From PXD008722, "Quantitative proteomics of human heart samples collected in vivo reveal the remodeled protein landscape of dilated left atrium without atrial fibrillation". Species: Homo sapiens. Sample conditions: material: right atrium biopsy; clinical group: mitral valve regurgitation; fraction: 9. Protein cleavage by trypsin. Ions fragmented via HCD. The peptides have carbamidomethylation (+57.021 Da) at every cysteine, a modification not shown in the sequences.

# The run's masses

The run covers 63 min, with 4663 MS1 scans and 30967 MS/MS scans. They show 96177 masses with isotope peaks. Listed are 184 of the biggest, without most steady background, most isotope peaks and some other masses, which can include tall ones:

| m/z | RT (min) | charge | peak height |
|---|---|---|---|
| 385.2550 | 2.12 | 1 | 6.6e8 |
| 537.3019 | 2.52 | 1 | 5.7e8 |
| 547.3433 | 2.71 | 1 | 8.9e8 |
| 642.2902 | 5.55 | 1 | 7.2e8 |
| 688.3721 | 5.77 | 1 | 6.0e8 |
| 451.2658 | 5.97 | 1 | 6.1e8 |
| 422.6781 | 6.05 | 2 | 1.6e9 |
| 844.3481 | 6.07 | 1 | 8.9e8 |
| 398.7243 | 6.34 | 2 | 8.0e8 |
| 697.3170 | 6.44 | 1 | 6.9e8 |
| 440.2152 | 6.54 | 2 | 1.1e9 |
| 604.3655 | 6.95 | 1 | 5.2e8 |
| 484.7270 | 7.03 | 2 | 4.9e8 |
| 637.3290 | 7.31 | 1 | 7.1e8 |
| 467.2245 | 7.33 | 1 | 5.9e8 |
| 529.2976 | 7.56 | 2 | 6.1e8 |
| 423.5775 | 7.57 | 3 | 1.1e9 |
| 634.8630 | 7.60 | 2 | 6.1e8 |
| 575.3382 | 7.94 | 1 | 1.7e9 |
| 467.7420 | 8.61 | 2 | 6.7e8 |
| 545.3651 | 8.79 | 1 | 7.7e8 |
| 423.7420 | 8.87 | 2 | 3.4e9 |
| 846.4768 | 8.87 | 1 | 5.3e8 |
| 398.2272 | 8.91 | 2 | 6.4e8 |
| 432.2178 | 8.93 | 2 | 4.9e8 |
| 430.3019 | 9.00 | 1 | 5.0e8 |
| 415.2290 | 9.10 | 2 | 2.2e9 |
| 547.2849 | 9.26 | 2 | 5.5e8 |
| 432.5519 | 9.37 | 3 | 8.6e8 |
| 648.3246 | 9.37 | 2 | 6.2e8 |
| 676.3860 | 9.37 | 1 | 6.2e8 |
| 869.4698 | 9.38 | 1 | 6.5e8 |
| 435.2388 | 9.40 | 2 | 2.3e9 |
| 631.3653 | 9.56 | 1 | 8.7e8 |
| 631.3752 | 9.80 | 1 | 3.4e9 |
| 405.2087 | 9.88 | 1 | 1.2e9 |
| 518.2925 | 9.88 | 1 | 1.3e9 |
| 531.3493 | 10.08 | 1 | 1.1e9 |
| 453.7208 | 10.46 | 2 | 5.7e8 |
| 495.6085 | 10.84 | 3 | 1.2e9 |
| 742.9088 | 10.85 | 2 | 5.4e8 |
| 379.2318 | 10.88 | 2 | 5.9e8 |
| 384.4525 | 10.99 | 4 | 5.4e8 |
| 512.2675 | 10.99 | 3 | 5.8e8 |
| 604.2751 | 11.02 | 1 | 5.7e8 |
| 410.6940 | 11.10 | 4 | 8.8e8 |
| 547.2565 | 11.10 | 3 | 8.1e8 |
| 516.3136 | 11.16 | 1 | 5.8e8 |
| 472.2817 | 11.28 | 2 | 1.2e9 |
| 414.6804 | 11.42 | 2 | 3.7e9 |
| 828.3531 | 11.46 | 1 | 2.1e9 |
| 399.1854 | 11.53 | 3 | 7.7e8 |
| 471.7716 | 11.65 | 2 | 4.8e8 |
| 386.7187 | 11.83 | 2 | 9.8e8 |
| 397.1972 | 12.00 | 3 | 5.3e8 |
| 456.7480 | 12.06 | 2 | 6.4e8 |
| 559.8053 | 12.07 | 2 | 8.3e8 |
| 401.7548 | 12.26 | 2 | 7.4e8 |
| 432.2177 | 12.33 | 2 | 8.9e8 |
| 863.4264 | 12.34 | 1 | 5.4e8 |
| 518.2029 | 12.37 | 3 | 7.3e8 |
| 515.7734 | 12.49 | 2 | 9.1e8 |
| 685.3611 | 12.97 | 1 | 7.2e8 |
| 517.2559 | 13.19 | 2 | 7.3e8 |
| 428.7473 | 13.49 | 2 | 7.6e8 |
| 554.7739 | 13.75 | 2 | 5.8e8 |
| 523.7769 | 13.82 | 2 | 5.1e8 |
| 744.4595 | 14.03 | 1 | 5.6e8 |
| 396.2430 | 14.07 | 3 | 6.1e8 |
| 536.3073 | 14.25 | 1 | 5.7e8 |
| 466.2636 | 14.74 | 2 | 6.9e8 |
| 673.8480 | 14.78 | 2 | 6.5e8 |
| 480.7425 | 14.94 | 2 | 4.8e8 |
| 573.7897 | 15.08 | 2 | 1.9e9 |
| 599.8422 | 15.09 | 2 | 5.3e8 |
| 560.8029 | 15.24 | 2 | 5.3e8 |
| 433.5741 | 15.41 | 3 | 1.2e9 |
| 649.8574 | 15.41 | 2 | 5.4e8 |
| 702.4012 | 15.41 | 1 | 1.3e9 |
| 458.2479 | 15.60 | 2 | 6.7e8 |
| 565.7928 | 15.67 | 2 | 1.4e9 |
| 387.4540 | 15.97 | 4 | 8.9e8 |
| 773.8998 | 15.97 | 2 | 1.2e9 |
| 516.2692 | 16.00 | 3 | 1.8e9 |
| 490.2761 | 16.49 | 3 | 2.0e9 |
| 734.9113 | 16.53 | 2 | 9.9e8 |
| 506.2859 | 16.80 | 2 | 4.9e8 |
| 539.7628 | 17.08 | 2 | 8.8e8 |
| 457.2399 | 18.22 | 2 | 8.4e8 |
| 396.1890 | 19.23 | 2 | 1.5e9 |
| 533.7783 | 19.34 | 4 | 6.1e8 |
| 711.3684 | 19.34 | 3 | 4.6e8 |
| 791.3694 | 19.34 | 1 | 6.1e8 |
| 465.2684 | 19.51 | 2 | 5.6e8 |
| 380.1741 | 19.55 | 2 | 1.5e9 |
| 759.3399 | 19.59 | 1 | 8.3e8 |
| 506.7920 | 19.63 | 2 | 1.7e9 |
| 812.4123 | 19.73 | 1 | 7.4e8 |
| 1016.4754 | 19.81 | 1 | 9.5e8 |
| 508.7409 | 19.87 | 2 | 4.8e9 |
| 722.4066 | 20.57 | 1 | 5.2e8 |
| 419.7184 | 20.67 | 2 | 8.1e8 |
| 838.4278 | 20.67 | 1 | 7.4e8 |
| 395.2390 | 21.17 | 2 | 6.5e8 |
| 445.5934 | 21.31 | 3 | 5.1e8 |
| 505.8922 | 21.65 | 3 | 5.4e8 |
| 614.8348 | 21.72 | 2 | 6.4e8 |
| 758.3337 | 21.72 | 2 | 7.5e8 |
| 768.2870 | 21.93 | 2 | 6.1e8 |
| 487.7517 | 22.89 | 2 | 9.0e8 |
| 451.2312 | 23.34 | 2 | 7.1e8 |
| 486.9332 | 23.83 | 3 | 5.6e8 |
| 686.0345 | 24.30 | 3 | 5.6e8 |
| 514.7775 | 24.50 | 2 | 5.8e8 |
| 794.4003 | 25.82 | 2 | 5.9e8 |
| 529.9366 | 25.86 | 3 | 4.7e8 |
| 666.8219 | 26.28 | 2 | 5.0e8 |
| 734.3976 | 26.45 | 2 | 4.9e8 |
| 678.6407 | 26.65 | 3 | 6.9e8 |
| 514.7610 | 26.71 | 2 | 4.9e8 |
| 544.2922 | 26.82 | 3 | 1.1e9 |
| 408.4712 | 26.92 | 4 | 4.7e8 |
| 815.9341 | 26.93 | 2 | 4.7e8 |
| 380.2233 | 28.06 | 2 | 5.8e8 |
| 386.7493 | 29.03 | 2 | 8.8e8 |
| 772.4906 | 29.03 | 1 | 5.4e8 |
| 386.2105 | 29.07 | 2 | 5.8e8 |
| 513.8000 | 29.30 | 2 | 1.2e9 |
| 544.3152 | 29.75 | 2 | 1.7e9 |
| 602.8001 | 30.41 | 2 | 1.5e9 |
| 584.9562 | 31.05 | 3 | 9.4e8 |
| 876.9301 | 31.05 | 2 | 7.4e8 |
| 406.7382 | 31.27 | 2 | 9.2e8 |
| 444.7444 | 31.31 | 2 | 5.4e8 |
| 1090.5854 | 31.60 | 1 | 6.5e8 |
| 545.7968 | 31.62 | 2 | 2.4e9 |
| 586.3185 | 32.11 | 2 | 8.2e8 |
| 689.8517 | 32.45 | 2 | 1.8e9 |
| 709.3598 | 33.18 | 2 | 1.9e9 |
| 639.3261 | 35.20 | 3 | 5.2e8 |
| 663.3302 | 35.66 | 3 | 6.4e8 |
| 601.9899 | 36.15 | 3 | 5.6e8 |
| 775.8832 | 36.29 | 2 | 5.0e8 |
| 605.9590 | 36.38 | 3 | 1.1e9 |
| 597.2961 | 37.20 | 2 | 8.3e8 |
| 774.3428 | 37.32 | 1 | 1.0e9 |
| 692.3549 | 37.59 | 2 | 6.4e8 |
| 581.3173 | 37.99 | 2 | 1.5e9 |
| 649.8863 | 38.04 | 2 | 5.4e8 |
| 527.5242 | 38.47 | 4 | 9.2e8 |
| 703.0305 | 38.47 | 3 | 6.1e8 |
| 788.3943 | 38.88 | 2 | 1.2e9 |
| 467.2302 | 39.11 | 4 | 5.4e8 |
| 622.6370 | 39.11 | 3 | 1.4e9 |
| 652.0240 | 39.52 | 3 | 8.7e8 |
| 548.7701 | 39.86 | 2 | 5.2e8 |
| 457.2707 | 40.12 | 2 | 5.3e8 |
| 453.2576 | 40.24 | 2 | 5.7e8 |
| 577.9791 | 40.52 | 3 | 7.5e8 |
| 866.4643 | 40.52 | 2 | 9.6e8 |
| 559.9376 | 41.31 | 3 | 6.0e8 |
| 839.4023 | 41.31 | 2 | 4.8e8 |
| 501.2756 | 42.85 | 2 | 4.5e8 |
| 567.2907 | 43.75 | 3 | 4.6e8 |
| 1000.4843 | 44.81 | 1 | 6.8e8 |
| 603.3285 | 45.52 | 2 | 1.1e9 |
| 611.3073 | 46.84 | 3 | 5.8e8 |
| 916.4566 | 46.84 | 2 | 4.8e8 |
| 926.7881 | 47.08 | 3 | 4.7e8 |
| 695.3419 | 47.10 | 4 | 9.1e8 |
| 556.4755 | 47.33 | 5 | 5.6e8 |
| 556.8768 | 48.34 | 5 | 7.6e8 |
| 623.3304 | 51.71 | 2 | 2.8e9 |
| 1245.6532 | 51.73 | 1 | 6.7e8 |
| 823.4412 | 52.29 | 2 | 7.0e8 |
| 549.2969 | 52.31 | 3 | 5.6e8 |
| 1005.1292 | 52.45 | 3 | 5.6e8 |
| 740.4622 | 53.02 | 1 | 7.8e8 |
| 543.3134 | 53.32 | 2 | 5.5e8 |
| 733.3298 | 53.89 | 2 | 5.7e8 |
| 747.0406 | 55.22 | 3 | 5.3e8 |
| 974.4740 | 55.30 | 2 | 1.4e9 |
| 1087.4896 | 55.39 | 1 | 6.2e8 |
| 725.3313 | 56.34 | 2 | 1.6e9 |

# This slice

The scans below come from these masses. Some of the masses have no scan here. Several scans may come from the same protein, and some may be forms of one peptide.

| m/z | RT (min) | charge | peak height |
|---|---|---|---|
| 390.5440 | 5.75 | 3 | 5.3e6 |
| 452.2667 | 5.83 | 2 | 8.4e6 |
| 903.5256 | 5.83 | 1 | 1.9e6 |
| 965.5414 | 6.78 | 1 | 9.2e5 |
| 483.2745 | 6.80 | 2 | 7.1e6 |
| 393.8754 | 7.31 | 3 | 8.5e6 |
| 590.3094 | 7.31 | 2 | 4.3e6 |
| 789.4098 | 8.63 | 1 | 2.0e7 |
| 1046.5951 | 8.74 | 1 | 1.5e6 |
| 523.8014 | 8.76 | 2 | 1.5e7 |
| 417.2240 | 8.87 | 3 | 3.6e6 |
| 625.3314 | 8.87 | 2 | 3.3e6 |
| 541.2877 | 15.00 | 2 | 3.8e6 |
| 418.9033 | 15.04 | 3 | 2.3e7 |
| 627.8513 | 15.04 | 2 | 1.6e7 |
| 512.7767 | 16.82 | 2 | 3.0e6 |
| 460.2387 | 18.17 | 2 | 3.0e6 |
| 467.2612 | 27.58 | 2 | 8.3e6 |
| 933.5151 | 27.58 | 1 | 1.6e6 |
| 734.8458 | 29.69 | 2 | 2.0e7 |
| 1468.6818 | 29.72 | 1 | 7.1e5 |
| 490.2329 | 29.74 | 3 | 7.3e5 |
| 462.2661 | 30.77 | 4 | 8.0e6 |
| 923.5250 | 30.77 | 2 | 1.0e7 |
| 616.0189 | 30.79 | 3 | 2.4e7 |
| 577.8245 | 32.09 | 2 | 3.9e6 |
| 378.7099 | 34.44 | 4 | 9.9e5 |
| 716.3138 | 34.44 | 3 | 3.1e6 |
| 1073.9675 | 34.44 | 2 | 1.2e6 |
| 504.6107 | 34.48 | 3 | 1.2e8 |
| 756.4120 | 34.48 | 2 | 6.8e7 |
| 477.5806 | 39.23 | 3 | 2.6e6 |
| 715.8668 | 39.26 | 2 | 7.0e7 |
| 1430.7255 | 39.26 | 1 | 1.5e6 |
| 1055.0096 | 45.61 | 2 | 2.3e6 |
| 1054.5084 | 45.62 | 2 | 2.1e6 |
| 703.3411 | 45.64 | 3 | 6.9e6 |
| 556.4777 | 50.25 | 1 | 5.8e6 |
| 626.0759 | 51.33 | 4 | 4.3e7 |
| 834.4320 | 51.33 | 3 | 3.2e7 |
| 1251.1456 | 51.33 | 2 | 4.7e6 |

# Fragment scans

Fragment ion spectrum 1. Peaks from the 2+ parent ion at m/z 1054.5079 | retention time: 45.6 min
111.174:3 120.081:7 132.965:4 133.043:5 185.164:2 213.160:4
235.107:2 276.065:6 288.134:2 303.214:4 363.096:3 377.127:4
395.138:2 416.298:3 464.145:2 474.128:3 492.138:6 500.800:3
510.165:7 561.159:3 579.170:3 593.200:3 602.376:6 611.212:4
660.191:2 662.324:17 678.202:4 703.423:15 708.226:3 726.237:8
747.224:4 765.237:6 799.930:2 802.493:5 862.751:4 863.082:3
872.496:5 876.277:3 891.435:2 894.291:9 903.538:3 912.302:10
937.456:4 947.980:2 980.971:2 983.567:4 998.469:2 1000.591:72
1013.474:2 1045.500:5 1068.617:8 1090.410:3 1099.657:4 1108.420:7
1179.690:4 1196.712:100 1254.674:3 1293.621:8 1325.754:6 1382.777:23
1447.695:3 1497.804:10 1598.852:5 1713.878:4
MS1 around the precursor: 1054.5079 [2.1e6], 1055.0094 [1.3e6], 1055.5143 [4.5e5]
Peak assignments: 120.081 Imm-F, 133.043 Imm-C(cam), 235.107 b2, 276.065 internal CD, 288.134 internal TW, 303.214 y2, 363.096 internal SCD, 377.127 b3-H2O, 395.138 b3, 416.298 y3, 464.145 internal SCDT, 492.138 internal CDTD, 510.165 b4, 593.200 b5-H2O, 602.376 y4, 611.212 b5, 703.423 y5, 708.226 b6-H2O, 726.237 b6, 799.930 y14^2, 802.493 y6, 894.291 b8-H2O, 903.538 y7, 912.302 b8, 937.456 y16^2, 980.971 y17^2, 983.567 y8-NH3, 1000.591 y8, 1045.500 precursor-H2O^2, 1090.410 b10-H2O, 1099.657 y9, 1108.420 b10, 1179.690 y10-NH3, 1196.712 y10, 1325.754 y11, 1382.777 y12, 1497.804 y13, 1598.852 y14, 1713.878 y15
Interpretation: FSCDTDGEPVPTVTWLRK
Est. probability: 0.99

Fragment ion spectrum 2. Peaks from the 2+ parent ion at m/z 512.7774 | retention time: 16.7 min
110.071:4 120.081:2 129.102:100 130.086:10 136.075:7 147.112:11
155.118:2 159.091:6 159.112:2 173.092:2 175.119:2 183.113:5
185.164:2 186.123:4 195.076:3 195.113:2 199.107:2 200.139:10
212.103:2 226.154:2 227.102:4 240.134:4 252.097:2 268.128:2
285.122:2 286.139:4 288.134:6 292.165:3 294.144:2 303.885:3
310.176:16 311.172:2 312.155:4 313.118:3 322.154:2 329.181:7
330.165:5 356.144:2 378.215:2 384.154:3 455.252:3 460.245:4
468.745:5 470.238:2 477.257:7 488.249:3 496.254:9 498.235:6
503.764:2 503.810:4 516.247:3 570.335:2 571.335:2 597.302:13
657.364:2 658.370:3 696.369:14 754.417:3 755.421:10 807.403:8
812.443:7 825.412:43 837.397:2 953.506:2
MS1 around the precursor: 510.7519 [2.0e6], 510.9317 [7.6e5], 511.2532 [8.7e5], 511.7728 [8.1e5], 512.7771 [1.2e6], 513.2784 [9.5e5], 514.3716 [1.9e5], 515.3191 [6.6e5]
Peak assignments: 129.102 y1-H2O, 130.086 y1-NH3, 136.075 Imm-Y, 147.112 y1, 159.091 Imm-W, 183.113 b2-NH3, 200.139 b2, 288.134 internal TW, 292.165 y2-H2O, 310.176 y2, 311.172 b3-H2O, 312.155 b3-NH3, 329.181 b3, 330.165 internal EVT, 468.745 y7-NH3^2, 477.257 y7^2, 496.254 y3, 516.247 internal EVTW, 597.302 y4, 696.369 y5, 807.403 y6-H2O, 825.412 y6, 953.506 y7
Interpretation: AKEVTWYK
Est. probability: 0.99

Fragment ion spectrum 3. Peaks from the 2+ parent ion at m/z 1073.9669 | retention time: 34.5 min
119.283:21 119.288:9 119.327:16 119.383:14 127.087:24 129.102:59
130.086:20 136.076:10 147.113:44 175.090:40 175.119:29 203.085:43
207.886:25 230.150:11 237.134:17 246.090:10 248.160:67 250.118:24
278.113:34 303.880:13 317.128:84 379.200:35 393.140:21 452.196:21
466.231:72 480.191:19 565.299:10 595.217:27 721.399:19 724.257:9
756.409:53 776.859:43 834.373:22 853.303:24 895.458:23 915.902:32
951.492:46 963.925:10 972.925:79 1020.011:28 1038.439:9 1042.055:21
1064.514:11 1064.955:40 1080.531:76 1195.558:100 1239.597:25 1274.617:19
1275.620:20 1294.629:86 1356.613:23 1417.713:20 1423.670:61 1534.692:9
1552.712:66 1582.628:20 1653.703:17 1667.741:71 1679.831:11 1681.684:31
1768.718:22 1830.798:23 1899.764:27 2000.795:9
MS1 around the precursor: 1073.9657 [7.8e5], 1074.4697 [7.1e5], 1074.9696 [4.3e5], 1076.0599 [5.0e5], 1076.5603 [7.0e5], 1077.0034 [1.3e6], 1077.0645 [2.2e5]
Peak assignments: 129.102 y1-H2O, 130.086 y1-NH3, 136.076 Imm-Y, 147.113 y1, 175.090 a2, 203.085 b2, 230.150 y2-H2O, 246.090 internal MN, 248.160 y2, 250.118 internal NY-CO, 278.113 internal NY, 317.128 b3, 379.200 y3, 393.140 internal NYD, 452.196 a4, 466.231 y4, 480.191 b4, 565.299 y5, 595.217 b5, 724.257 b6, 776.859 y13^2, 834.373 y14^2, 853.303 b7, 915.902 y15^2, 951.492 y8, 963.925 y16-H2O^2, 972.925 y16^2, 1038.439 y17^2, 1064.955 precursor-H2O^2, 1080.531 y9, 1195.558 y10, 1294.629 y11, 1423.670 y12, 1534.692 y13-H2O, 1552.712 y13, 1582.628 b13, 1653.703 a14, 1667.741 y14, 1681.684 b14, 1768.718 b15, 1830.798 y15, 1899.764 b16
Interpretation: AMNYDEEVDETREVSMTK
Est. probability: 0.99

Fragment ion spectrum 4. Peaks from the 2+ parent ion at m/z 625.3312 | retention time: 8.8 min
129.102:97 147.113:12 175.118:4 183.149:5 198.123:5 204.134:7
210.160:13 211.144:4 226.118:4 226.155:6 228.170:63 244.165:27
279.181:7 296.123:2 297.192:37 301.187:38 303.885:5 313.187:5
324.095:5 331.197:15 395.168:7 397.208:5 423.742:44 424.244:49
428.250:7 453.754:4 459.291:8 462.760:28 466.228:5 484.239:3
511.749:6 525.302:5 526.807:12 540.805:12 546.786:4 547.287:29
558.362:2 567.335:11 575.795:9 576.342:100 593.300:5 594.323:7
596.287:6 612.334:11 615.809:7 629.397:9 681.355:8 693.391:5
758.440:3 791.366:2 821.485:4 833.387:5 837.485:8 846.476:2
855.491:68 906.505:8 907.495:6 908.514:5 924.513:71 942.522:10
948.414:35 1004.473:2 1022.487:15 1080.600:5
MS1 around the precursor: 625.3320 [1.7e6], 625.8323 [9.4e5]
Peak assignments: 129.102 y1-H2O, 147.113 y1, 210.160 b2-H2O, 211.144 b2-NH3, 226.155 y2-H2O, 228.170 b2, 244.165 y2, 297.192 b3-H3PO4, 313.187 y3-H2O, 331.197 y3, 395.168 b3, 397.208 internal PEAV, 428.250 y8^2, 459.291 y4, 462.760 y9-H3PO4^2, 511.749 y9^2, 525.302 internal PEAVK, 526.807 y10-H3PO4^2, 558.362 y5, 575.795 y10^2, 576.342 precursor-H3PO4^2, 594.323 b6-H3PO4, 612.334 internal PEAVKS, 629.397 y6, 693.391 b7-H3PO4, 758.440 y7, 791.366 b7, 821.485 b8-H3PO4, 837.485 y8-H2O, 855.491 y8, 908.514 b9-H3PO4, 924.513 y9-H3PO4, 1004.473 y9-H2O, 1022.487 y9
Interpretation: VKS(ph)PEAVKSPK
Est. probability: 0.99

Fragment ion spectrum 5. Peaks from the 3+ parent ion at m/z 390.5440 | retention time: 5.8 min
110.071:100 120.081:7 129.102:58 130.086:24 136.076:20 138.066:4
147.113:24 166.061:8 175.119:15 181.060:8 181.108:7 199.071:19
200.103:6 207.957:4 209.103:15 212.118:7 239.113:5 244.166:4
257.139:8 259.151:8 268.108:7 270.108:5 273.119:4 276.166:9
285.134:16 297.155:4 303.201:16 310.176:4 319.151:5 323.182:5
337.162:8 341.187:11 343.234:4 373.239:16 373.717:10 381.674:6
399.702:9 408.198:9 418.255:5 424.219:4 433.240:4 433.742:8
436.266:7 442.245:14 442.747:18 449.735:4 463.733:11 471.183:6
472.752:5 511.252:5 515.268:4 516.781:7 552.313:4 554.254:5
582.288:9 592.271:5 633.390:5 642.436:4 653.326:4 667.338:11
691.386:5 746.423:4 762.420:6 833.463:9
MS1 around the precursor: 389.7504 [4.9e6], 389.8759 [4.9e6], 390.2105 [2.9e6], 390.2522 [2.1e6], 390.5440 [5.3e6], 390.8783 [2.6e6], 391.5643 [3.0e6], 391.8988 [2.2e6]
Peak assignments: 110.071 Imm-H, 129.102 y1-H2O, 130.086 y1-NH3, 136.076 Imm-Y, 147.113 y1, 181.108 a2, 200.103 internal AQ, 209.103 b2, 244.166 y2, 319.151 b3-H2O, 337.162 b3, 399.702 b7^2, 408.198 b4, 463.733 b8^2, 472.752 y8-NH3^2, 516.781 y9^2, 691.386 y5, 762.420 y6, 833.463 y7
Interpretation: HAQAAYRQPK
Est. probability: 0.99

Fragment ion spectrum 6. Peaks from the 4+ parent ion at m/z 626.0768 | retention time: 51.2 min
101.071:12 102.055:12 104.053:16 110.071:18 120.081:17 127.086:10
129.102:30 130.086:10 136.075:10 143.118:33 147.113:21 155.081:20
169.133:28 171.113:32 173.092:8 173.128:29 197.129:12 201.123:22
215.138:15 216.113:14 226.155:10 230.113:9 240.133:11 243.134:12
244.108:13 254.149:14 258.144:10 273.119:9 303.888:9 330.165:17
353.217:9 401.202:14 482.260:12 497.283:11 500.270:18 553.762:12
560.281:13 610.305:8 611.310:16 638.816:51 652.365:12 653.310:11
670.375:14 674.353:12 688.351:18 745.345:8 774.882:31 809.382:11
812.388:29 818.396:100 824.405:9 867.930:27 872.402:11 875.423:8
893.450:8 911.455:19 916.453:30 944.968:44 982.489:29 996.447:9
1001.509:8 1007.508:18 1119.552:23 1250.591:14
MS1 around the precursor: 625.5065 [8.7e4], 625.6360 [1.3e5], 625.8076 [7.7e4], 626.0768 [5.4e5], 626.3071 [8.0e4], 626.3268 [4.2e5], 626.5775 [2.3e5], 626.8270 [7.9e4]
Peak assignments: 101.071 Imm-Q, 102.055 Imm-E, 104.053 Imm-M, 110.071 Imm-H, 127.086 internal GP-CO, 129.102 y1-H2O, 130.086 y1-NH3, 143.118 a2, 147.113 y1, 155.081 internal GP, 169.133 internal PV-CO, 171.113 b2, 173.128 internal SI-CO, 197.129 internal PV, 201.123 internal SI, 215.138 internal IE-CO, 240.133 b3-H2O, 243.134 internal IE, 254.149 internal GPV, 258.144 b3, 273.119 internal SGQ, 330.165 internal SIE, 353.217 b4-H2O, 401.202 internal ASIE, 482.260 b5-H2O, 497.283 y5, 500.270 b5, 560.281 y11^2, 611.310 y18^3, 652.365 b7-H2O, 670.375 b7, 774.882 y15^2, 812.388 y8, 818.396 y16^2, 867.930 y17^2, 893.450 y9-H2O, 911.455 y9, 916.453 y18^2, 944.968 y19^2, 982.489 y10, 1001.509 y20^2, 1119.552 y11, 1250.591 y12
Interpretation: VASIEIGPVSGQIMHAVGEEGGHVK
Est. probability: 0.99

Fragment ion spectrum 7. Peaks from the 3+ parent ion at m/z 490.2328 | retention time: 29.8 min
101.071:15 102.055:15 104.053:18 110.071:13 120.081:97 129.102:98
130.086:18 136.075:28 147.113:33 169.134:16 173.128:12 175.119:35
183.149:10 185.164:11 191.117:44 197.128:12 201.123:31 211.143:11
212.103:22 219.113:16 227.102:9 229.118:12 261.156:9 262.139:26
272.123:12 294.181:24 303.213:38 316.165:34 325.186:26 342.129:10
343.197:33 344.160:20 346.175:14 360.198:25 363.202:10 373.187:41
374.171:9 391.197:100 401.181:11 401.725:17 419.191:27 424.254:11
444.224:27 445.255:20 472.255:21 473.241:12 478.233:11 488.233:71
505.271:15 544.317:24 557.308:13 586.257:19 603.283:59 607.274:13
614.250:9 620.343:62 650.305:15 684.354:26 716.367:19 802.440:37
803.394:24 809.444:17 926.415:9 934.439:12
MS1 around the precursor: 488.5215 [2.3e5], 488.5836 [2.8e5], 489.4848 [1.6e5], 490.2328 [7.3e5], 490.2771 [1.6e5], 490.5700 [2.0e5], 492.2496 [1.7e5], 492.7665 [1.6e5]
Peak assignments: 101.071 Imm-Q, 102.055 Imm-E, 104.053 Imm-M, 120.081 Imm-F, 175.119 y1, 191.117 a2, 219.113 b2, 360.198 y3, 586.257 y5-NH3, 603.283 y5, 716.367 y6, 803.394 y7, 934.439 y8
Interpretation: AFSTQMSINEGQR
Est. probability: 0.99

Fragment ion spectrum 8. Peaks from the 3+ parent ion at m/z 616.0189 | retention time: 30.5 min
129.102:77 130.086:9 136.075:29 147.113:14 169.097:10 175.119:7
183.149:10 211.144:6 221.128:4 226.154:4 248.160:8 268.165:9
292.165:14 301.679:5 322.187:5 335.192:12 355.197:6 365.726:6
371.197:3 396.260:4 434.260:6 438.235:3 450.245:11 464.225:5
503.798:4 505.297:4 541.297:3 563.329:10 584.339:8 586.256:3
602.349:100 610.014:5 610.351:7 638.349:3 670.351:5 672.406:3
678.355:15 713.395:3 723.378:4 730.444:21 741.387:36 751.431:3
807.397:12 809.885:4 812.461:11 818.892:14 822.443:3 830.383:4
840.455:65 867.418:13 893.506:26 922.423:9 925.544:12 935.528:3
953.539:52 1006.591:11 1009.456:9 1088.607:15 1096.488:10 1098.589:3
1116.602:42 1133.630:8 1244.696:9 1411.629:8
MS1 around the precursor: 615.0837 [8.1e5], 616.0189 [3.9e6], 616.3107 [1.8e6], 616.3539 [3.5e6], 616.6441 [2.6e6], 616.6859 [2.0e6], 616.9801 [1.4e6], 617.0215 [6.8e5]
Peak assignments: 129.102 y1-H2O, 130.086 y1-NH3, 136.075 Imm-Y, 147.113 y1, 169.097 internal PA, 226.154 internal KP, 248.160 y2, 268.165 internal PAV, 292.165 internal YK, 301.679 y6^2, 335.192 y3, 355.197 internal PAVS, 365.726 y7^2, 371.197 b7^2, 396.260 internal KPAV, 434.260 y4, 503.798 y9^2, 505.297 y5, 584.339 y6-H2O, 602.349 y6, 610.014 precursor-H2O^3, 610.351 precursor-H2O^3 M+1, 670.351 b6, 713.395 a7, 723.378 b7-H2O, 730.444 y7, 741.387 b7, 812.461 a8, 822.443 b8-H2O, 840.455 b8, 893.506 y8, 925.544 a9, 935.528 b9-H2O, 953.539 b9, 1006.591 y9, 1088.607 a10, 1098.589 b10-H2O, 1116.602 b10, 1244.696 b11
Interpretation: EALREAAVLYKPAVSTK
Est. probability: 0.99

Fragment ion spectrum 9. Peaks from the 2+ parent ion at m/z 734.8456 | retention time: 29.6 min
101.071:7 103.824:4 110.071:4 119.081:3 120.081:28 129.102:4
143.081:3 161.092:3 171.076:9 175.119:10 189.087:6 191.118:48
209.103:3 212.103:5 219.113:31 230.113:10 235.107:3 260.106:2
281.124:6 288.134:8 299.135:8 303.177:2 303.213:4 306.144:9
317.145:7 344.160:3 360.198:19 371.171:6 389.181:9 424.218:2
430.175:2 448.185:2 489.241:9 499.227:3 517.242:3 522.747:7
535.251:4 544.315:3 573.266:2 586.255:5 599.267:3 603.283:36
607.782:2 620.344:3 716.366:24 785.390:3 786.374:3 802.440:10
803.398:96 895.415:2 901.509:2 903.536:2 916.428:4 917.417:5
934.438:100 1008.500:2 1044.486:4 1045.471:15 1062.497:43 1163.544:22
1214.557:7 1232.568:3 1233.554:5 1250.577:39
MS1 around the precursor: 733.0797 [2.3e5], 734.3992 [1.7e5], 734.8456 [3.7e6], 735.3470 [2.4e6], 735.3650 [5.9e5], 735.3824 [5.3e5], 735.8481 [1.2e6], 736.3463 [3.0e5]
The same neutral mass as scan 7, in a different charge state and at about the same time. Recurring here: that scan's b2, y1, y3, y5, y6, y7 and y8.
Peak assignments: 101.071 Imm-Q, 120.081 Imm-F, 161.092 internal ST-CO, 171.076 internal ST-H2O, 175.119 y1, 189.087 internal ST, 191.118 a2, 212.103 internal TQ-H2O, 219.113 b2, 230.113 internal TQ, 235.107 internal FS, 260.106 internal QM, 288.134 b3-H2O, 299.135 internal STQ-H2O, 303.177 y2, 306.144 b3, 317.145 internal STQ, 360.198 y3, 389.181 b4-H2O, 448.185 internal STQM, 489.241 y4, 517.242 b5-H2O, 522.747 y9-H2O^2, 535.251 b5, 573.266 y10-H2O^2, 586.255 y5-NH3, 603.283 y5, 716.366 y6, 785.390 y7-H2O, 786.374 y7-NH3, 803.398 y7, 916.428 y8-H2O, 917.417 y8-NH3, 934.438 y8, 1044.486 y9-H2O, 1045.471 y9-NH3, 1062.497 y9, 1163.544 y10, 1232.568 y11-H2O, 1233.554 y11-NH3, 1250.577 y11
Interpretation: AFSTQMSINEGQR
Est. probability: 0.99

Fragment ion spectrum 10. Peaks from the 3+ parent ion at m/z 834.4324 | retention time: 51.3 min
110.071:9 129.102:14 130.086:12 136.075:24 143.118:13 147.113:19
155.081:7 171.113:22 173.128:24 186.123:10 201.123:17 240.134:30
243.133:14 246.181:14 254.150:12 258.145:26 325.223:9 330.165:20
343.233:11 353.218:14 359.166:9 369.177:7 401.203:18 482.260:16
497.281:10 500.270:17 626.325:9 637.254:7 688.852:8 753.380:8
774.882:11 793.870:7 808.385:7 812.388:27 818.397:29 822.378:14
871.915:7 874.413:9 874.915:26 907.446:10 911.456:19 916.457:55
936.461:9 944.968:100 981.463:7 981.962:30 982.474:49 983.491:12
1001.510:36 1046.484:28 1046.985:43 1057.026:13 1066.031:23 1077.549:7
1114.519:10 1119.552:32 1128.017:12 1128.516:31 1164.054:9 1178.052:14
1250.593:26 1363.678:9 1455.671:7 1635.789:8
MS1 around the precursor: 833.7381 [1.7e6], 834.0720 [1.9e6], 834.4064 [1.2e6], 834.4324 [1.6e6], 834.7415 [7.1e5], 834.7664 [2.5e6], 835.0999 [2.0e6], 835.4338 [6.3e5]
The same neutral mass as scan 6, at another charge and at about the same time. Recurring here: that scan's y9, y11, y12, y15^2, y16^2, y18^2, y19^2 and y20^2.
Peak assignments: 110.071 Imm-H, 129.102 y1-H2O, 130.086 y1-NH3, 143.118 a2, 147.113 y1, 155.081 internal GP, 171.113 b2, 173.128 internal SI-CO, 201.123 internal SI, 240.134 b3-H2O, 243.133 internal IE, 246.181 y2, 254.150 internal GPV, 258.145 b3, 330.165 internal SIE, 353.218 b4-H2O, 401.203 internal ASIE, 482.260 b5-H2O, 497.281 y5, 500.270 b5, 626.325 y6, 774.882 y15^2, 812.388 y8, 818.397 y16^2, 907.446 y18-H2O^2, 911.456 y9, 916.457 y18^2, 936.461 y19-NH3^2, 944.968 y19^2, 1001.510 y20^2, 1057.026 y21-H2O^2, 1066.031 y21^2, 1119.552 y11, 1250.593 y12, 1363.678 y13, 1635.789 y16
Interpretation: VASIEIGPVSGQIMHAVGEEGGHVK
Est. probability: 0.99

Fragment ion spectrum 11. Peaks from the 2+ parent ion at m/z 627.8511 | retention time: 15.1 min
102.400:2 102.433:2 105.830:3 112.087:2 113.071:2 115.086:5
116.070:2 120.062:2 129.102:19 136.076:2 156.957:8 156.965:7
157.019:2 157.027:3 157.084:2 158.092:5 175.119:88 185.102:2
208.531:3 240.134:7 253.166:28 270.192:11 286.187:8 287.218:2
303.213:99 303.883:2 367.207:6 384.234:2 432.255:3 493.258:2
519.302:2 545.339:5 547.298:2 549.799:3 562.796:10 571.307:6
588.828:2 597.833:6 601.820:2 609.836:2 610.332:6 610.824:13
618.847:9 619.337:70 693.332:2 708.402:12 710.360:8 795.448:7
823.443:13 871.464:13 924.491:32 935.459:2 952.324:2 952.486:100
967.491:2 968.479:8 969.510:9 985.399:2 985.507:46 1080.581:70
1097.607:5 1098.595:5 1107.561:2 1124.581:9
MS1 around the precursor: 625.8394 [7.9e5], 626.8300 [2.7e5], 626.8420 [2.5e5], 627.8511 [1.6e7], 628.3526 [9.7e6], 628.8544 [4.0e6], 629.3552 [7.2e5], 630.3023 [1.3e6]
Peak assignments: 112.087 Imm-R-NH3, 136.076 Imm-Y, 158.092 y1-NH3, 175.119 y1, 253.166 b2-NH3, 270.192 b2, 286.187 y2-NH3, 303.213 y2, 367.207 b3-NH3, 384.234 b3, 432.255 y3, 493.258 y7^2, 519.302 a4, 545.339 y4, 547.298 b4, 562.796 y8-NH3^2, 571.307 y8^2, 618.847 precursor-H2O^2, 619.337 precursor-NH3^2, 693.332 b5-NH3, 708.402 y5, 710.360 b5, 795.448 a6, 823.443 b6, 871.464 y6, 924.491 a7, 935.459 b7-NH3, 952.486 b7, 967.491 y7-H2O, 968.479 y7-NH3, 985.507 y7, 1080.581 b8, 1124.581 y8-NH3
Interpretation: IRNYYLEKR
Est. probability: 0.99

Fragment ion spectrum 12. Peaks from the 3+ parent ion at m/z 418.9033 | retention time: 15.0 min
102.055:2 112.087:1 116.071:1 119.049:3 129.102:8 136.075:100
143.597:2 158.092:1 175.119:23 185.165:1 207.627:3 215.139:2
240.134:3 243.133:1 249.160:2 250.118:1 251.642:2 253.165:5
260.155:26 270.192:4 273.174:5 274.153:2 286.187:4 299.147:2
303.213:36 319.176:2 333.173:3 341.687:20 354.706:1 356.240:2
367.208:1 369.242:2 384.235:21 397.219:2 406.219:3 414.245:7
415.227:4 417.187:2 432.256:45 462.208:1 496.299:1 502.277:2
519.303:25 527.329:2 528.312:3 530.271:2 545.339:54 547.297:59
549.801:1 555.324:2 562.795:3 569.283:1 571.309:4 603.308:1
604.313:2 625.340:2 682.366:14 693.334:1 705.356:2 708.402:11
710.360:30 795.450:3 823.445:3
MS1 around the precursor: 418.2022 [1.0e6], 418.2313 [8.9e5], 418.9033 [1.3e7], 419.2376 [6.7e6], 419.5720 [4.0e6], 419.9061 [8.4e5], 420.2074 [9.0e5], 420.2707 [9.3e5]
The same neutral mass as scan 11, in a different charge state and at about the same time. Recurring here: that scan's b5, b6, y1, y2, y3, y4, y5 and y8^2.
Peak assignments: 102.055 Imm-E, 112.087 Imm-R-NH3, 136.075 Imm-Y, 143.597 y2-NH3^2, 158.092 y1-NH3, 175.119 y1, 207.627 y3-H2O^2, 215.139 internal LE-CO, 243.133 internal LE, 253.165 b2-NH3, 270.192 b2, 273.174 y4^2, 274.153 b4^2, 286.187 y2-NH3, 303.213 y2, 354.706 y5^2, 356.240 a3, 367.208 b3-NH3, 384.235 b3, 414.245 y3-H2O, 415.227 y3-NH3, 432.256 y3, 519.303 a4, 527.329 y4-H2O, 528.312 y4-NH3, 530.271 b4-NH3, 545.339 y4, 547.297 b4, 562.795 y8-NH3^2, 571.309 y8^2, 682.366 a5, 693.334 b5-NH3, 708.402 y5, 710.360 b5, 795.450 a6, 823.445 b6
Interpretation: IRNYYLEKR
Est. probability: 0.99

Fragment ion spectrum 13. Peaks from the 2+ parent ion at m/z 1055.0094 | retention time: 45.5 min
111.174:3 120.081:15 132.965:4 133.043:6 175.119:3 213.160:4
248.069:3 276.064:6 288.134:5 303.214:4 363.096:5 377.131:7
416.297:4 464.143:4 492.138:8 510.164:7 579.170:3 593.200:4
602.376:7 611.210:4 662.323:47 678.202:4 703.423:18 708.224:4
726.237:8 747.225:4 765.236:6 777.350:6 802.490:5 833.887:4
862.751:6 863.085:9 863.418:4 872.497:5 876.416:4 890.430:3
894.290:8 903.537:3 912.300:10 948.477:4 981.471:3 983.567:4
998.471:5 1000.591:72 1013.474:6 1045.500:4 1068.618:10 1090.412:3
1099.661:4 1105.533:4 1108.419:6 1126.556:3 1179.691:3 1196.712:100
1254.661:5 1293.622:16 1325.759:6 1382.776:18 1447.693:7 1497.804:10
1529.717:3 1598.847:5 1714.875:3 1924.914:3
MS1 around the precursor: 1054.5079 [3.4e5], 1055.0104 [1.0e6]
Peak assignments: 120.081 Imm-F, 133.043 Imm-C(cam), 248.069 internal SC, 276.064 internal CD, 288.134 internal TW, 303.214 y2, 363.096 internal SCD, 377.131 b3-H2O, 416.297 y3, 464.143 internal SCDT, 492.138 internal CDTD, 510.164 b4, 593.200 b5-H2O, 602.376 y4, 611.210 b5, 703.423 y5, 708.224 b6-H2O, 726.237 b6, 802.490 y6, 894.290 b8-H2O, 903.537 y7, 912.300 b8, 983.567 y8-NH3, 1000.591 y8, 1045.500 precursor-H2O^2, 1090.412 b10-H2O, 1099.661 y9, 1108.419 b10, 1179.691 y10-NH3, 1196.712 y10, 1325.759 y11, 1382.776 y12, 1497.804 y13, 1598.847 y14
Interpretation: FSCDTDGEPVPTVTWLRK picked at isotope +1
Est. probability: 0.99

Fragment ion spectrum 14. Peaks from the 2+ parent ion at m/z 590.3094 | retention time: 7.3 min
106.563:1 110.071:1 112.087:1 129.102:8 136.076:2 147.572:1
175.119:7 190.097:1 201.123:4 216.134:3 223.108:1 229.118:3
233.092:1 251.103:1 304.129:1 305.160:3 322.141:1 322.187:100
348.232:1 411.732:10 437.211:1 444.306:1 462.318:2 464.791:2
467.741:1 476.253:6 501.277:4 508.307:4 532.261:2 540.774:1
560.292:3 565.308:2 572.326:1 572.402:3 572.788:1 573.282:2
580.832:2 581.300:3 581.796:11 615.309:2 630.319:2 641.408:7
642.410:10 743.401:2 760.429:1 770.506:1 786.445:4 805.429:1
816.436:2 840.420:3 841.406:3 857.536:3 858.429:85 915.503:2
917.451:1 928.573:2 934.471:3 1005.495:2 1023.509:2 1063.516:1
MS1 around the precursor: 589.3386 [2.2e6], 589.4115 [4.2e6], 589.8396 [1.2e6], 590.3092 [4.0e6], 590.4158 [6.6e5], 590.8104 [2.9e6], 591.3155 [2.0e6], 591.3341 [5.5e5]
Peak assignments: 112.087 Imm-R-NH3, 175.119 y1, 201.123 a2, 229.118 b2, 305.160 y2-NH3, 322.187 y2, 411.732 y6^2, 437.211 y3, 467.741 y7-NH3^2, 476.253 y7^2, 501.277 internal TRKD, 532.261 y8-NH3^2, 540.774 y8^2, 565.308 y4, 581.300 precursor-H2O^2, 581.796 precursor-NH3^2, 615.309 b5, 743.401 b6, 805.429 y6-NH3, 840.420 b7-H2O, 841.406 b7-NH3, 858.429 b7, 934.471 y7-NH3, 1005.495 b8, 1063.516 y8-NH3
Interpretation: VEETRKDFR
Est. probability: 0.99

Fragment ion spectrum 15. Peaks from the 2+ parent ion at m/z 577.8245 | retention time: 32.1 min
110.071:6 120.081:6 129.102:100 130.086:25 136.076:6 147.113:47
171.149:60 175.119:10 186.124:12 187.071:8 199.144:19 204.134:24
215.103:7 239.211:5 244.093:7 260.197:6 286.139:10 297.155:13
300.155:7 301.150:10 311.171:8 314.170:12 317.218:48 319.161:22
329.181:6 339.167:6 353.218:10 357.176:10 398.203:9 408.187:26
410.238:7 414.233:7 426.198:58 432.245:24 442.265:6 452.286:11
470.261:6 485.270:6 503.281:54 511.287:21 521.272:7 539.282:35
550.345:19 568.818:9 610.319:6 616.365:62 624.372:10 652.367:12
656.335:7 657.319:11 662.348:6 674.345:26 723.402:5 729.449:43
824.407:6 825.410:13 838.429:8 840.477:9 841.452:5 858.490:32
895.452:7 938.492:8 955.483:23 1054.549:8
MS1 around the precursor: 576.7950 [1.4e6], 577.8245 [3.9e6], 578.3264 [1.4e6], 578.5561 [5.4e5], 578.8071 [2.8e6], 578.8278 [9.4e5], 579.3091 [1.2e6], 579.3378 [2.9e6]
Peak assignments: 129.102 y1-H2O, 130.086 y1-NH3, 147.113 y1, 186.124 internal GK, 187.071 internal AD, 244.093 internal ADG, 260.197 y2, 286.139 internal DGL, 297.155 b3, 300.155 internal IAD, 317.218 y3, 357.176 internal IADG, 398.203 a4, 408.187 b4-H2O, 414.233 y4-H2O, 426.198 b4, 432.245 y4, 485.270 y5-H2O, 503.281 y5, 511.287 a5, 521.272 b5-H2O, 539.282 b5, 568.818 precursor-H2O^2, 616.365 y6, 624.372 a6, 652.367 b6, 723.402 b7, 729.449 y7, 838.429 b8, 840.477 y8-H2O, 858.490 y8, 895.452 b9
Interpretation: (pyro)-QGKEIIADGLK
Est. probability: 0.99

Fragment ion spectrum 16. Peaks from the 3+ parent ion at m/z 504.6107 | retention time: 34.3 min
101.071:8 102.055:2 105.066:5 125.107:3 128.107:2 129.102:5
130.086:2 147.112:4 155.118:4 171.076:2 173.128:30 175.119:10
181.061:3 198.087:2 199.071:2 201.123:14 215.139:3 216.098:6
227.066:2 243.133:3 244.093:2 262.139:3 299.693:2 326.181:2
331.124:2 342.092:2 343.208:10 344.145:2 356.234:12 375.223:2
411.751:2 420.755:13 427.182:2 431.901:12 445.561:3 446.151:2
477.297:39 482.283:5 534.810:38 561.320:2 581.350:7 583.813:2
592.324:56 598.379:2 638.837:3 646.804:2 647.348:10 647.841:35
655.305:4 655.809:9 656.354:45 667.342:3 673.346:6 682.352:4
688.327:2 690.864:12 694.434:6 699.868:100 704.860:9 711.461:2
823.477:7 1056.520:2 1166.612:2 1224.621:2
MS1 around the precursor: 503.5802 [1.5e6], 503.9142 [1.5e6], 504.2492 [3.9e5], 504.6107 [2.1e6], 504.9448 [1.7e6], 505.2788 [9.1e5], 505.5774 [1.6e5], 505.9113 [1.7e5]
Peak assignments: 101.071 Imm-Q, 102.055 Imm-E, 173.128 a2, 175.119 y1, 198.087 internal SQ-H2O, 201.123 b2, 215.139 internal LE-CO, 216.098 internal SQ, 243.133 internal LE, 244.093 internal QD, 299.693 y5^2, 326.181 y3-NH3, 331.124 internal SQD, 343.208 y3, 344.145 internal DDL, 356.234 y6^2, 411.751 y7-H2O^2, 420.755 y7^2, 427.182 b4-NH3, 446.151 internal SQDD, 477.297 y8^2, 482.283 y4-NH3, 534.810 y9^2, 581.350 y5-NH3, 583.813 y10-NH3^2, 592.324 y10^2, 598.379 y5, 647.348 y11-H2O^2, 647.841 y11-NH3^2, 656.354 y11^2, 690.864 y12-H2O^2, 694.434 y6-NH3, 699.868 y12^2, 711.461 y6, 823.477 y7-NH3, 1166.612 y10-NH3
Interpretation: LSQDDLEIVRPAR
Est. probability: 0.99

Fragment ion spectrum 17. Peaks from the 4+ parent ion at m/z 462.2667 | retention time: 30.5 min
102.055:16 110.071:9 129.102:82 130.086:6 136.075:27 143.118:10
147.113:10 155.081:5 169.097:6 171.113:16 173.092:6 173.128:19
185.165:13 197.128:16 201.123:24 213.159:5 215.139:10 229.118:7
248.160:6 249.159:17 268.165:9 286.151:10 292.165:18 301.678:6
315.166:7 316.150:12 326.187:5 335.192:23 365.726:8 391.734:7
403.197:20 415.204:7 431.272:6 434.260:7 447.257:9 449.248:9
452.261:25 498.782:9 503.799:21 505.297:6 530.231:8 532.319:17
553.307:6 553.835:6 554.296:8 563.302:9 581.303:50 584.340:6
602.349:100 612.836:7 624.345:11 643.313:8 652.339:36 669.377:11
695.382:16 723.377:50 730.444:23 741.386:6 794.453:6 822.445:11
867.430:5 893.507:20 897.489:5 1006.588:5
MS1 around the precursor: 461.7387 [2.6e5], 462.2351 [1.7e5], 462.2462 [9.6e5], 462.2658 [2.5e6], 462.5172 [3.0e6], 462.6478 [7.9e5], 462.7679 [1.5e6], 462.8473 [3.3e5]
Same neutral mass as scan 8, at another charge and at about the same time. Recurring here: that scan's y5, y6, y6^2, y7, y7^2, y8, y9 and y9^2.
Peak assignments: 102.055 a1, 129.102 y1-H2O, 130.086 y1-NH3, 136.075 Imm-Y, 143.118 internal AV-CO, 147.113 y1, 169.097 internal PA, 171.113 internal AV, 173.092 a2, 185.165 internal VL-CO, 213.159 internal VL, 248.160 y2, 268.165 internal PAV, 286.151 internal RE, 292.165 internal YK, 301.678 y6^2, 335.192 y3, 365.726 y7^2, 434.260 y4, 447.257 y8^2, 452.261 b4-H2O, 503.799 y9^2, 505.297 y5, 581.303 b5-H2O, 584.340 y6-H2O, 602.349 y6, 652.339 b6-H2O, 723.377 b7-H2O, 730.444 y7, 741.386 b7, 822.445 b8-H2O, 893.507 y8, 1006.588 y9
Interpretation: EALREAAVLYKPAVSTK
Est. probability: 0.99

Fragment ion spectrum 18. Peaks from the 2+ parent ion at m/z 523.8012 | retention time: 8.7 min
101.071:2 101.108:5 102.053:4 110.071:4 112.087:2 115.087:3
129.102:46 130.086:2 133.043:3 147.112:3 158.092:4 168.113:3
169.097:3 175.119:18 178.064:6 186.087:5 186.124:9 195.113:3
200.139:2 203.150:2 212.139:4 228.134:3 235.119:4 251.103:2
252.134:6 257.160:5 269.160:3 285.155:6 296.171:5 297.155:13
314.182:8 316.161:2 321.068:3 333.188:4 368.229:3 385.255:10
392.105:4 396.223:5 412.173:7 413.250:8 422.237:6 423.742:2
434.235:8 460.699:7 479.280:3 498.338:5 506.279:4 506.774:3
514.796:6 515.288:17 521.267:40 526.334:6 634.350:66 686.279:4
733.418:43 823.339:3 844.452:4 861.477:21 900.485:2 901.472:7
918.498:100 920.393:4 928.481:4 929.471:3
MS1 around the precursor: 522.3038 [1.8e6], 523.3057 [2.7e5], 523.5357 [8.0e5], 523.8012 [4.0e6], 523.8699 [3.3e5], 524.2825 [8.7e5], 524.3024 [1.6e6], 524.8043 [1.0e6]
Peak assignments: 101.071 Imm-Q, 101.108 a1, 112.087 Imm-R-NH3, 158.092 y1-NH3, 168.113 b2-H2O, 169.097 b2-NH3, 175.119 y1, 186.087 internal GQ, 186.124 b2, 200.139 internal QV-CO, 228.134 internal QV, 252.134 y5-H2O^2, 285.155 internal GQV, 296.171 b3-H2O, 297.155 b3-NH3, 314.182 b3, 316.161 y3-NH3, 333.188 y3, 385.255 a4, 396.223 b4-NH3, 413.250 b4, 422.237 y8-H2O^2, 434.235 y4, 498.338 a5, 514.796 precursor-H2O^2, 515.288 precursor-NH3^2, 521.267 y5, 526.334 b5, 634.350 y6, 733.418 y7, 844.452 y8-NH3, 861.477 y8, 900.485 y9-H2O, 901.472 y9-NH3, 918.498 y9
Interpretation: KGQVLSTSAR
Est. probability: 0.99

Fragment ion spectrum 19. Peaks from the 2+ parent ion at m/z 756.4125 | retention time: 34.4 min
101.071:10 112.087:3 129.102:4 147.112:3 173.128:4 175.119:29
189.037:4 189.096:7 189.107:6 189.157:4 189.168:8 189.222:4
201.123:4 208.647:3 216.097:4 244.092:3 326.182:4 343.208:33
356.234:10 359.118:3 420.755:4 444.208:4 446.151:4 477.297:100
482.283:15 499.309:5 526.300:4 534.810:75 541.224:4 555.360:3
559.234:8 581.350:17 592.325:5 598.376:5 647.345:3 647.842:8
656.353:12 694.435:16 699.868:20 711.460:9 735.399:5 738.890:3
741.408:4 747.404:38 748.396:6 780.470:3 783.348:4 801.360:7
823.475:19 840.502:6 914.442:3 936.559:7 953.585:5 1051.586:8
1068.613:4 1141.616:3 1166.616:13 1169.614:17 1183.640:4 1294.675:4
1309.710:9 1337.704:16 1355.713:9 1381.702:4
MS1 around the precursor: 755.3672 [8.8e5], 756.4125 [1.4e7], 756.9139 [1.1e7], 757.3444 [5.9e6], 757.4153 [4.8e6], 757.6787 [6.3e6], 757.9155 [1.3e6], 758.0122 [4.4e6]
The same neutral mass as scan 16, at another charge and at about the same time. Recurring here: scan 16's y6, y6^2, y7^2, y8^2, y9^2, y10^2, y11^2 and y12^2.
Peak assignments: 101.071 Imm-Q, 112.087 Imm-R-NH3, 173.128 a2, 175.119 y1, 201.123 b2, 216.097 internal SQ, 244.092 internal QD, 326.182 y3-NH3, 343.208 y3, 356.234 y6^2, 359.118 internal QDD, 420.755 y7^2, 444.208 b4, 446.151 internal SQDD, 477.297 y8^2, 482.283 y4-NH3, 499.309 y4, 526.300 y9-NH3^2, 534.810 y9^2, 541.224 b5-H2O, 559.234 b5, 581.350 y5-NH3, 592.325 y10^2, 598.376 y5, 647.345 y11-H2O^2, 647.842 y11-NH3^2, 656.353 y11^2, 694.435 y6-NH3, 699.868 y12^2, 711.460 y6, 747.404 precursor-H2O^2, 783.348 b7-H2O, 801.360 b7, 823.475 y7-NH3, 840.502 y7, 914.442 b8, 936.559 y8-NH3, 953.585 y8, 1051.586 y9-NH3, 1068.613 y9, 1141.616 a10, 1166.616 y10-NH3, 1169.614 b10, 1183.640 y10, 1294.675 y11-NH3, 1309.710 a12, 1337.704 b12, 1381.702 y12-NH3
Interpretation: LSQDDLEIVRPAR
Est. probability: 0.99

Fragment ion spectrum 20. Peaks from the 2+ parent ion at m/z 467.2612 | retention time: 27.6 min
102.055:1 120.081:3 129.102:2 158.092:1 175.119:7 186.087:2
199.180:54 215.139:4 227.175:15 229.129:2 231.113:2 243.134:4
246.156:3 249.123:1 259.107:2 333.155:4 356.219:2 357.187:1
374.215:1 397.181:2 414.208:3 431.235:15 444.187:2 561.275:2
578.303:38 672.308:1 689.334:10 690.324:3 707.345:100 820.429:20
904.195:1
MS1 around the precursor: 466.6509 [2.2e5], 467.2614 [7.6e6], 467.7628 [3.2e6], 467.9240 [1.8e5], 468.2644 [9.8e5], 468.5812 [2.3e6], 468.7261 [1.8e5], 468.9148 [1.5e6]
Peak assignments: 102.055 Imm-E, 120.081 Imm-F, 158.092 y1-NH3, 175.119 y1, 186.087 internal GQ, 199.180 a2, 215.139 internal IE-CO, 227.175 b2, 229.129 y2-NH3, 243.134 internal IE, 246.156 y2, 333.155 internal FGQ, 356.219 b3, 357.187 y3-NH3, 374.215 y3, 414.208 y4-NH3, 431.235 y4, 561.275 y5-NH3, 578.303 y5, 689.334 y6-H2O, 690.324 y6-NH3, 707.345 y6, 820.429 y7
Interpretation: IIEFGQAR
Est. probability: 0.99

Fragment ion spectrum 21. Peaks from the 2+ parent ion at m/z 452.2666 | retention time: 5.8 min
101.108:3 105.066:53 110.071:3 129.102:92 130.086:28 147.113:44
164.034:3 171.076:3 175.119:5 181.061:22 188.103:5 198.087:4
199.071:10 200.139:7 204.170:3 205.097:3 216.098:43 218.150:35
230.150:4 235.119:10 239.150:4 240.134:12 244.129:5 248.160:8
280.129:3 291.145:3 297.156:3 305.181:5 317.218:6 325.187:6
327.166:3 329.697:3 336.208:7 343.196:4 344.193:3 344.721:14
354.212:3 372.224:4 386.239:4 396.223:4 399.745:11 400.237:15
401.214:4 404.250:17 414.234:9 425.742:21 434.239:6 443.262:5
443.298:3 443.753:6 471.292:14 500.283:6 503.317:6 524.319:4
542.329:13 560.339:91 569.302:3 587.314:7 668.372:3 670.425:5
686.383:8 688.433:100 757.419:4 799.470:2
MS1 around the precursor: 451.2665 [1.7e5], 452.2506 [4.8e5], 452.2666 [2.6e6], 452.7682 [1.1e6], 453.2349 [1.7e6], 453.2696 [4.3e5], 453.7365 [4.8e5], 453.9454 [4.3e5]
Peak assignments: 101.108 Imm-K, 129.102 y1-H2O, 130.086 y1-NH3, 147.113 y1, 188.103 a2, 198.087 b2-H2O, 199.071 b2-NH3, 200.139 y2-H2O, 216.098 b2, 218.150 y2, 244.129 internal GVS, 317.218 y3, 327.166 b3-NH3, 336.208 y7-NH3^2, 343.196 internal GVSV, 344.193 b3, 344.721 y7^2, 372.224 internal KGVS, 386.239 y4-H2O, 399.745 y8-H2O^2, 400.237 y8-NH3^2, 401.214 b4, 404.250 y4, 443.262 precursor-H2O^2, 443.753 precursor-NH3^2, 500.283 b5, 503.317 y5, 542.329 y6-H2O, 560.339 y6, 569.302 b6-H2O, 587.314 b6, 668.372 b7-H2O, 670.425 y7-H2O, 686.383 b7, 688.433 y7, 757.419 b8, 799.470 y8-NH3
Interpretation: SQKGVSVAK
Est. probability: 0.99

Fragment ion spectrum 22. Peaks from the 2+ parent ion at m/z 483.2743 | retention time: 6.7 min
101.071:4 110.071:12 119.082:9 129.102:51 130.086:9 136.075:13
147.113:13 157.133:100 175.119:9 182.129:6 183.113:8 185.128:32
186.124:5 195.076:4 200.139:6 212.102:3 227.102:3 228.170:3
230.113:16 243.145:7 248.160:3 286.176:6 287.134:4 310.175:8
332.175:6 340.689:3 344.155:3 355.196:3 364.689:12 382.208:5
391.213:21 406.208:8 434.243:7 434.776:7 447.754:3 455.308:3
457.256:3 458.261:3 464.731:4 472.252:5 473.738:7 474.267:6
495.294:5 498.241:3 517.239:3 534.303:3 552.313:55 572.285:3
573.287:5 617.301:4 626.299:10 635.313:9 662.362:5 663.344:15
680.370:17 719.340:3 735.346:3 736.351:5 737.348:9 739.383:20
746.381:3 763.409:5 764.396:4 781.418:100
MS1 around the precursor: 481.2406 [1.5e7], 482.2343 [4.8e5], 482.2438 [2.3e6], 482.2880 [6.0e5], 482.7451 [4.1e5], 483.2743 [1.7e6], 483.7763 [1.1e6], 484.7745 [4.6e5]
Peak assignments: 101.071 Imm-Q, 129.102 y1-H2O, 130.086 y1-NH3, 136.075 Imm-Y, 147.113 y1, 157.133 a2, 185.128 b2, 186.124 internal GK, 212.102 internal TQ-H2O, 230.113 internal TQ, 243.145 internal GGK, 286.176 b3, 287.134 internal TQG, 310.175 y2, 332.175 y6-NH3^2, 340.689 y6^2, 344.155 internal TQGG, 382.208 y7-H2O^2, 391.213 y7^2, 406.208 internal GGKY, 447.754 y8^2, 474.267 precursor-H2O^2, 495.294 y4, 552.313 y5, 663.344 y6-NH3, 680.370 y6, 763.409 y7-H2O, 764.396 y7-NH3, 781.418 y7
Interpretation: AITQGGKYK
Est. probability: 0.99

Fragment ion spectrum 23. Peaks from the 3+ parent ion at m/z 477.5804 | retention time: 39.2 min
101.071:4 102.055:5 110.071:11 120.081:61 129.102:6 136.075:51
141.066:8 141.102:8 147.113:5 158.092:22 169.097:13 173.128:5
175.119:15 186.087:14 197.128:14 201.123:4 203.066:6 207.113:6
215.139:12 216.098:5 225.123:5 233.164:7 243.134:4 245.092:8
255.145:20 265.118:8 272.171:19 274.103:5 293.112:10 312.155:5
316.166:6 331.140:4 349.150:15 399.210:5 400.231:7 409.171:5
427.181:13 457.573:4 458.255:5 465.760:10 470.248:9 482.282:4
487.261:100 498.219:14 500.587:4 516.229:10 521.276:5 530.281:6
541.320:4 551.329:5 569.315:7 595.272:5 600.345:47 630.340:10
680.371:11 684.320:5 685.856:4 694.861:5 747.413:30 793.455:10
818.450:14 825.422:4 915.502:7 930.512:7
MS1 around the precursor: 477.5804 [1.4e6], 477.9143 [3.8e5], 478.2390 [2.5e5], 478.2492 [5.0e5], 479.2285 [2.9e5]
Peak assignments: 101.071 Imm-Q, 102.055 a1, 120.081 Imm-F, 141.102 internal AP-CO, 158.092 y1-NH3, 169.097 internal AP, 173.128 internal LS-CO, 175.119 y1, 201.123 internal LS, 203.066 internal SD, 215.139 a2, 216.098 internal SQ, 225.123 b2-H2O, 243.134 b2, 255.145 y2-NH3, 272.171 y2, 274.103 internal SDA, 312.155 b3-H2O, 316.166 internal PAF, 400.231 y3, 427.181 b4-H2O, 458.255 y8^2, 487.261 y4, 498.219 b5-H2O, 516.229 b5, 595.272 b6-H2O, 600.345 y5, 684.320 b7, 747.413 y6, 818.450 y7, 915.502 y8
Interpretation: ELSDAPAFISQPR
Est. probability: 0.99

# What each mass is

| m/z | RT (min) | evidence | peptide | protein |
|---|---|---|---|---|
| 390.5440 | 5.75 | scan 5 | HAQAAYRQPK | TTN |
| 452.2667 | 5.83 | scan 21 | SQKGVSVAK | TTN |
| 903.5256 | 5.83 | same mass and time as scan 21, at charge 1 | SQKGVSVAK | TTN |
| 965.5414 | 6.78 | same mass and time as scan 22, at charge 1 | AITQGGKYK | TTN |
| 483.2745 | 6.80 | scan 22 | AITQGGKYK | TTN |
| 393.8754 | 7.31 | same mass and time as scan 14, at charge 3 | VEETRKDFR | TTN |
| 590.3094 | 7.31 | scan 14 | VEETRKDFR | TTN |
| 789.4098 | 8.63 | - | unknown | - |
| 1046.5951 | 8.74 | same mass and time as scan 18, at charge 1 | KGQVLSTSAR | TTN |
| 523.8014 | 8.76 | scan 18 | KGQVLSTSAR | TTN |
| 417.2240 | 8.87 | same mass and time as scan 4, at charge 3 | VKS(ph)PEAVKSPK | TTN |
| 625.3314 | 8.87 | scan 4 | VKS(ph)PEAVKSPK | TTN |
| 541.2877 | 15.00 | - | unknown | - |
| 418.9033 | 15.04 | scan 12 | IRNYYLEKR | TTN |
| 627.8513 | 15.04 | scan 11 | IRNYYLEKR | TTN |
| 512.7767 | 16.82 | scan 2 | AKEVTWYK | TTN |
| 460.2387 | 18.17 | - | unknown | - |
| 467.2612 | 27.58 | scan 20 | IIEFGQAR | TTN |
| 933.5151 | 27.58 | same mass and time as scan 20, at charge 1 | IIEFGQAR | TTN |
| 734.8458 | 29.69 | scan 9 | AFSTQMSINEGQR | TTN |
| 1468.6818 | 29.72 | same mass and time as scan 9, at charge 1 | AFSTQMSINEGQR | TTN |
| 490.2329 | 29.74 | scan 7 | AFSTQMSINEGQR | TTN |
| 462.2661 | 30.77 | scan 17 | EALREAAVLYKPAVSTK | TTN |
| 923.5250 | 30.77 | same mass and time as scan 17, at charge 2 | EALREAAVLYKPAVSTK | TTN |
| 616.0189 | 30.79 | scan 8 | EALREAAVLYKPAVSTK | TTN |
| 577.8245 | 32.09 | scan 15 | (pyro)-QGKEIIADGLK | TTN |
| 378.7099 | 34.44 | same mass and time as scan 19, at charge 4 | LSQDDLEIVRPAR | TTN |
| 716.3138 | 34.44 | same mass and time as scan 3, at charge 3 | AMNYDEEVDETREVSMTK | TTN |
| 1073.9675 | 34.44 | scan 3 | AMNYDEEVDETREVSMTK | TTN |
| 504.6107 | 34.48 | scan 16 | LSQDDLEIVRPAR | TTN |
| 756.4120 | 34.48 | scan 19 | LSQDDLEIVRPAR | TTN |
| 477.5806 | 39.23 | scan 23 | ELSDAPAFISQPR | TTN |
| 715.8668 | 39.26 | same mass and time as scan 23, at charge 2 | ELSDAPAFISQPR | TTN |
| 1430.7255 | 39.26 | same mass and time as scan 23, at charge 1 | ELSDAPAFISQPR | TTN |
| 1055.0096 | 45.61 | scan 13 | FSCDTDGEPVPTVTWLRK picked at isotope +1 | TTN |
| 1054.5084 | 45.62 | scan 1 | FSCDTDGEPVPTVTWLRK | TTN |
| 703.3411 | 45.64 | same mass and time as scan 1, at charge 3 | FSCDTDGEPVPTVTWLRK | TTN |
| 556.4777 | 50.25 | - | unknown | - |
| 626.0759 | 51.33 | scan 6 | VASIEIGPVSGQIMHAVGEEGGHVK | TTN |
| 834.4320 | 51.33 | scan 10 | VASIEIGPVSGQIMHAVGEEGGHVK | TTN |
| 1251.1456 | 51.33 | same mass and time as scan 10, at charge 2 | VASIEIGPVSGQIMHAVGEEGGHVK | TTN |

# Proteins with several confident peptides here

- Scans 1, 2, 3, 4, 5, 6, 7, 8, 9, 10, 11, 12, 13, 14, 15, 16, 17, 18, 19, 20, 21, 22 and 23: 17 peptides of Titin (TTN, Q8WZ42). These scans cover residues 31783-31791, 31891-31901, 32148-32165, 32316-32323, 32478-32486, 32489-32513, 32860-32876, 32983-32995, 33078-33086, 33109-33118, 33507-33533, 33600-33610, 33673-33680, 33818-33826, 33970-33982 and 34056-34068 of its 34350 residues.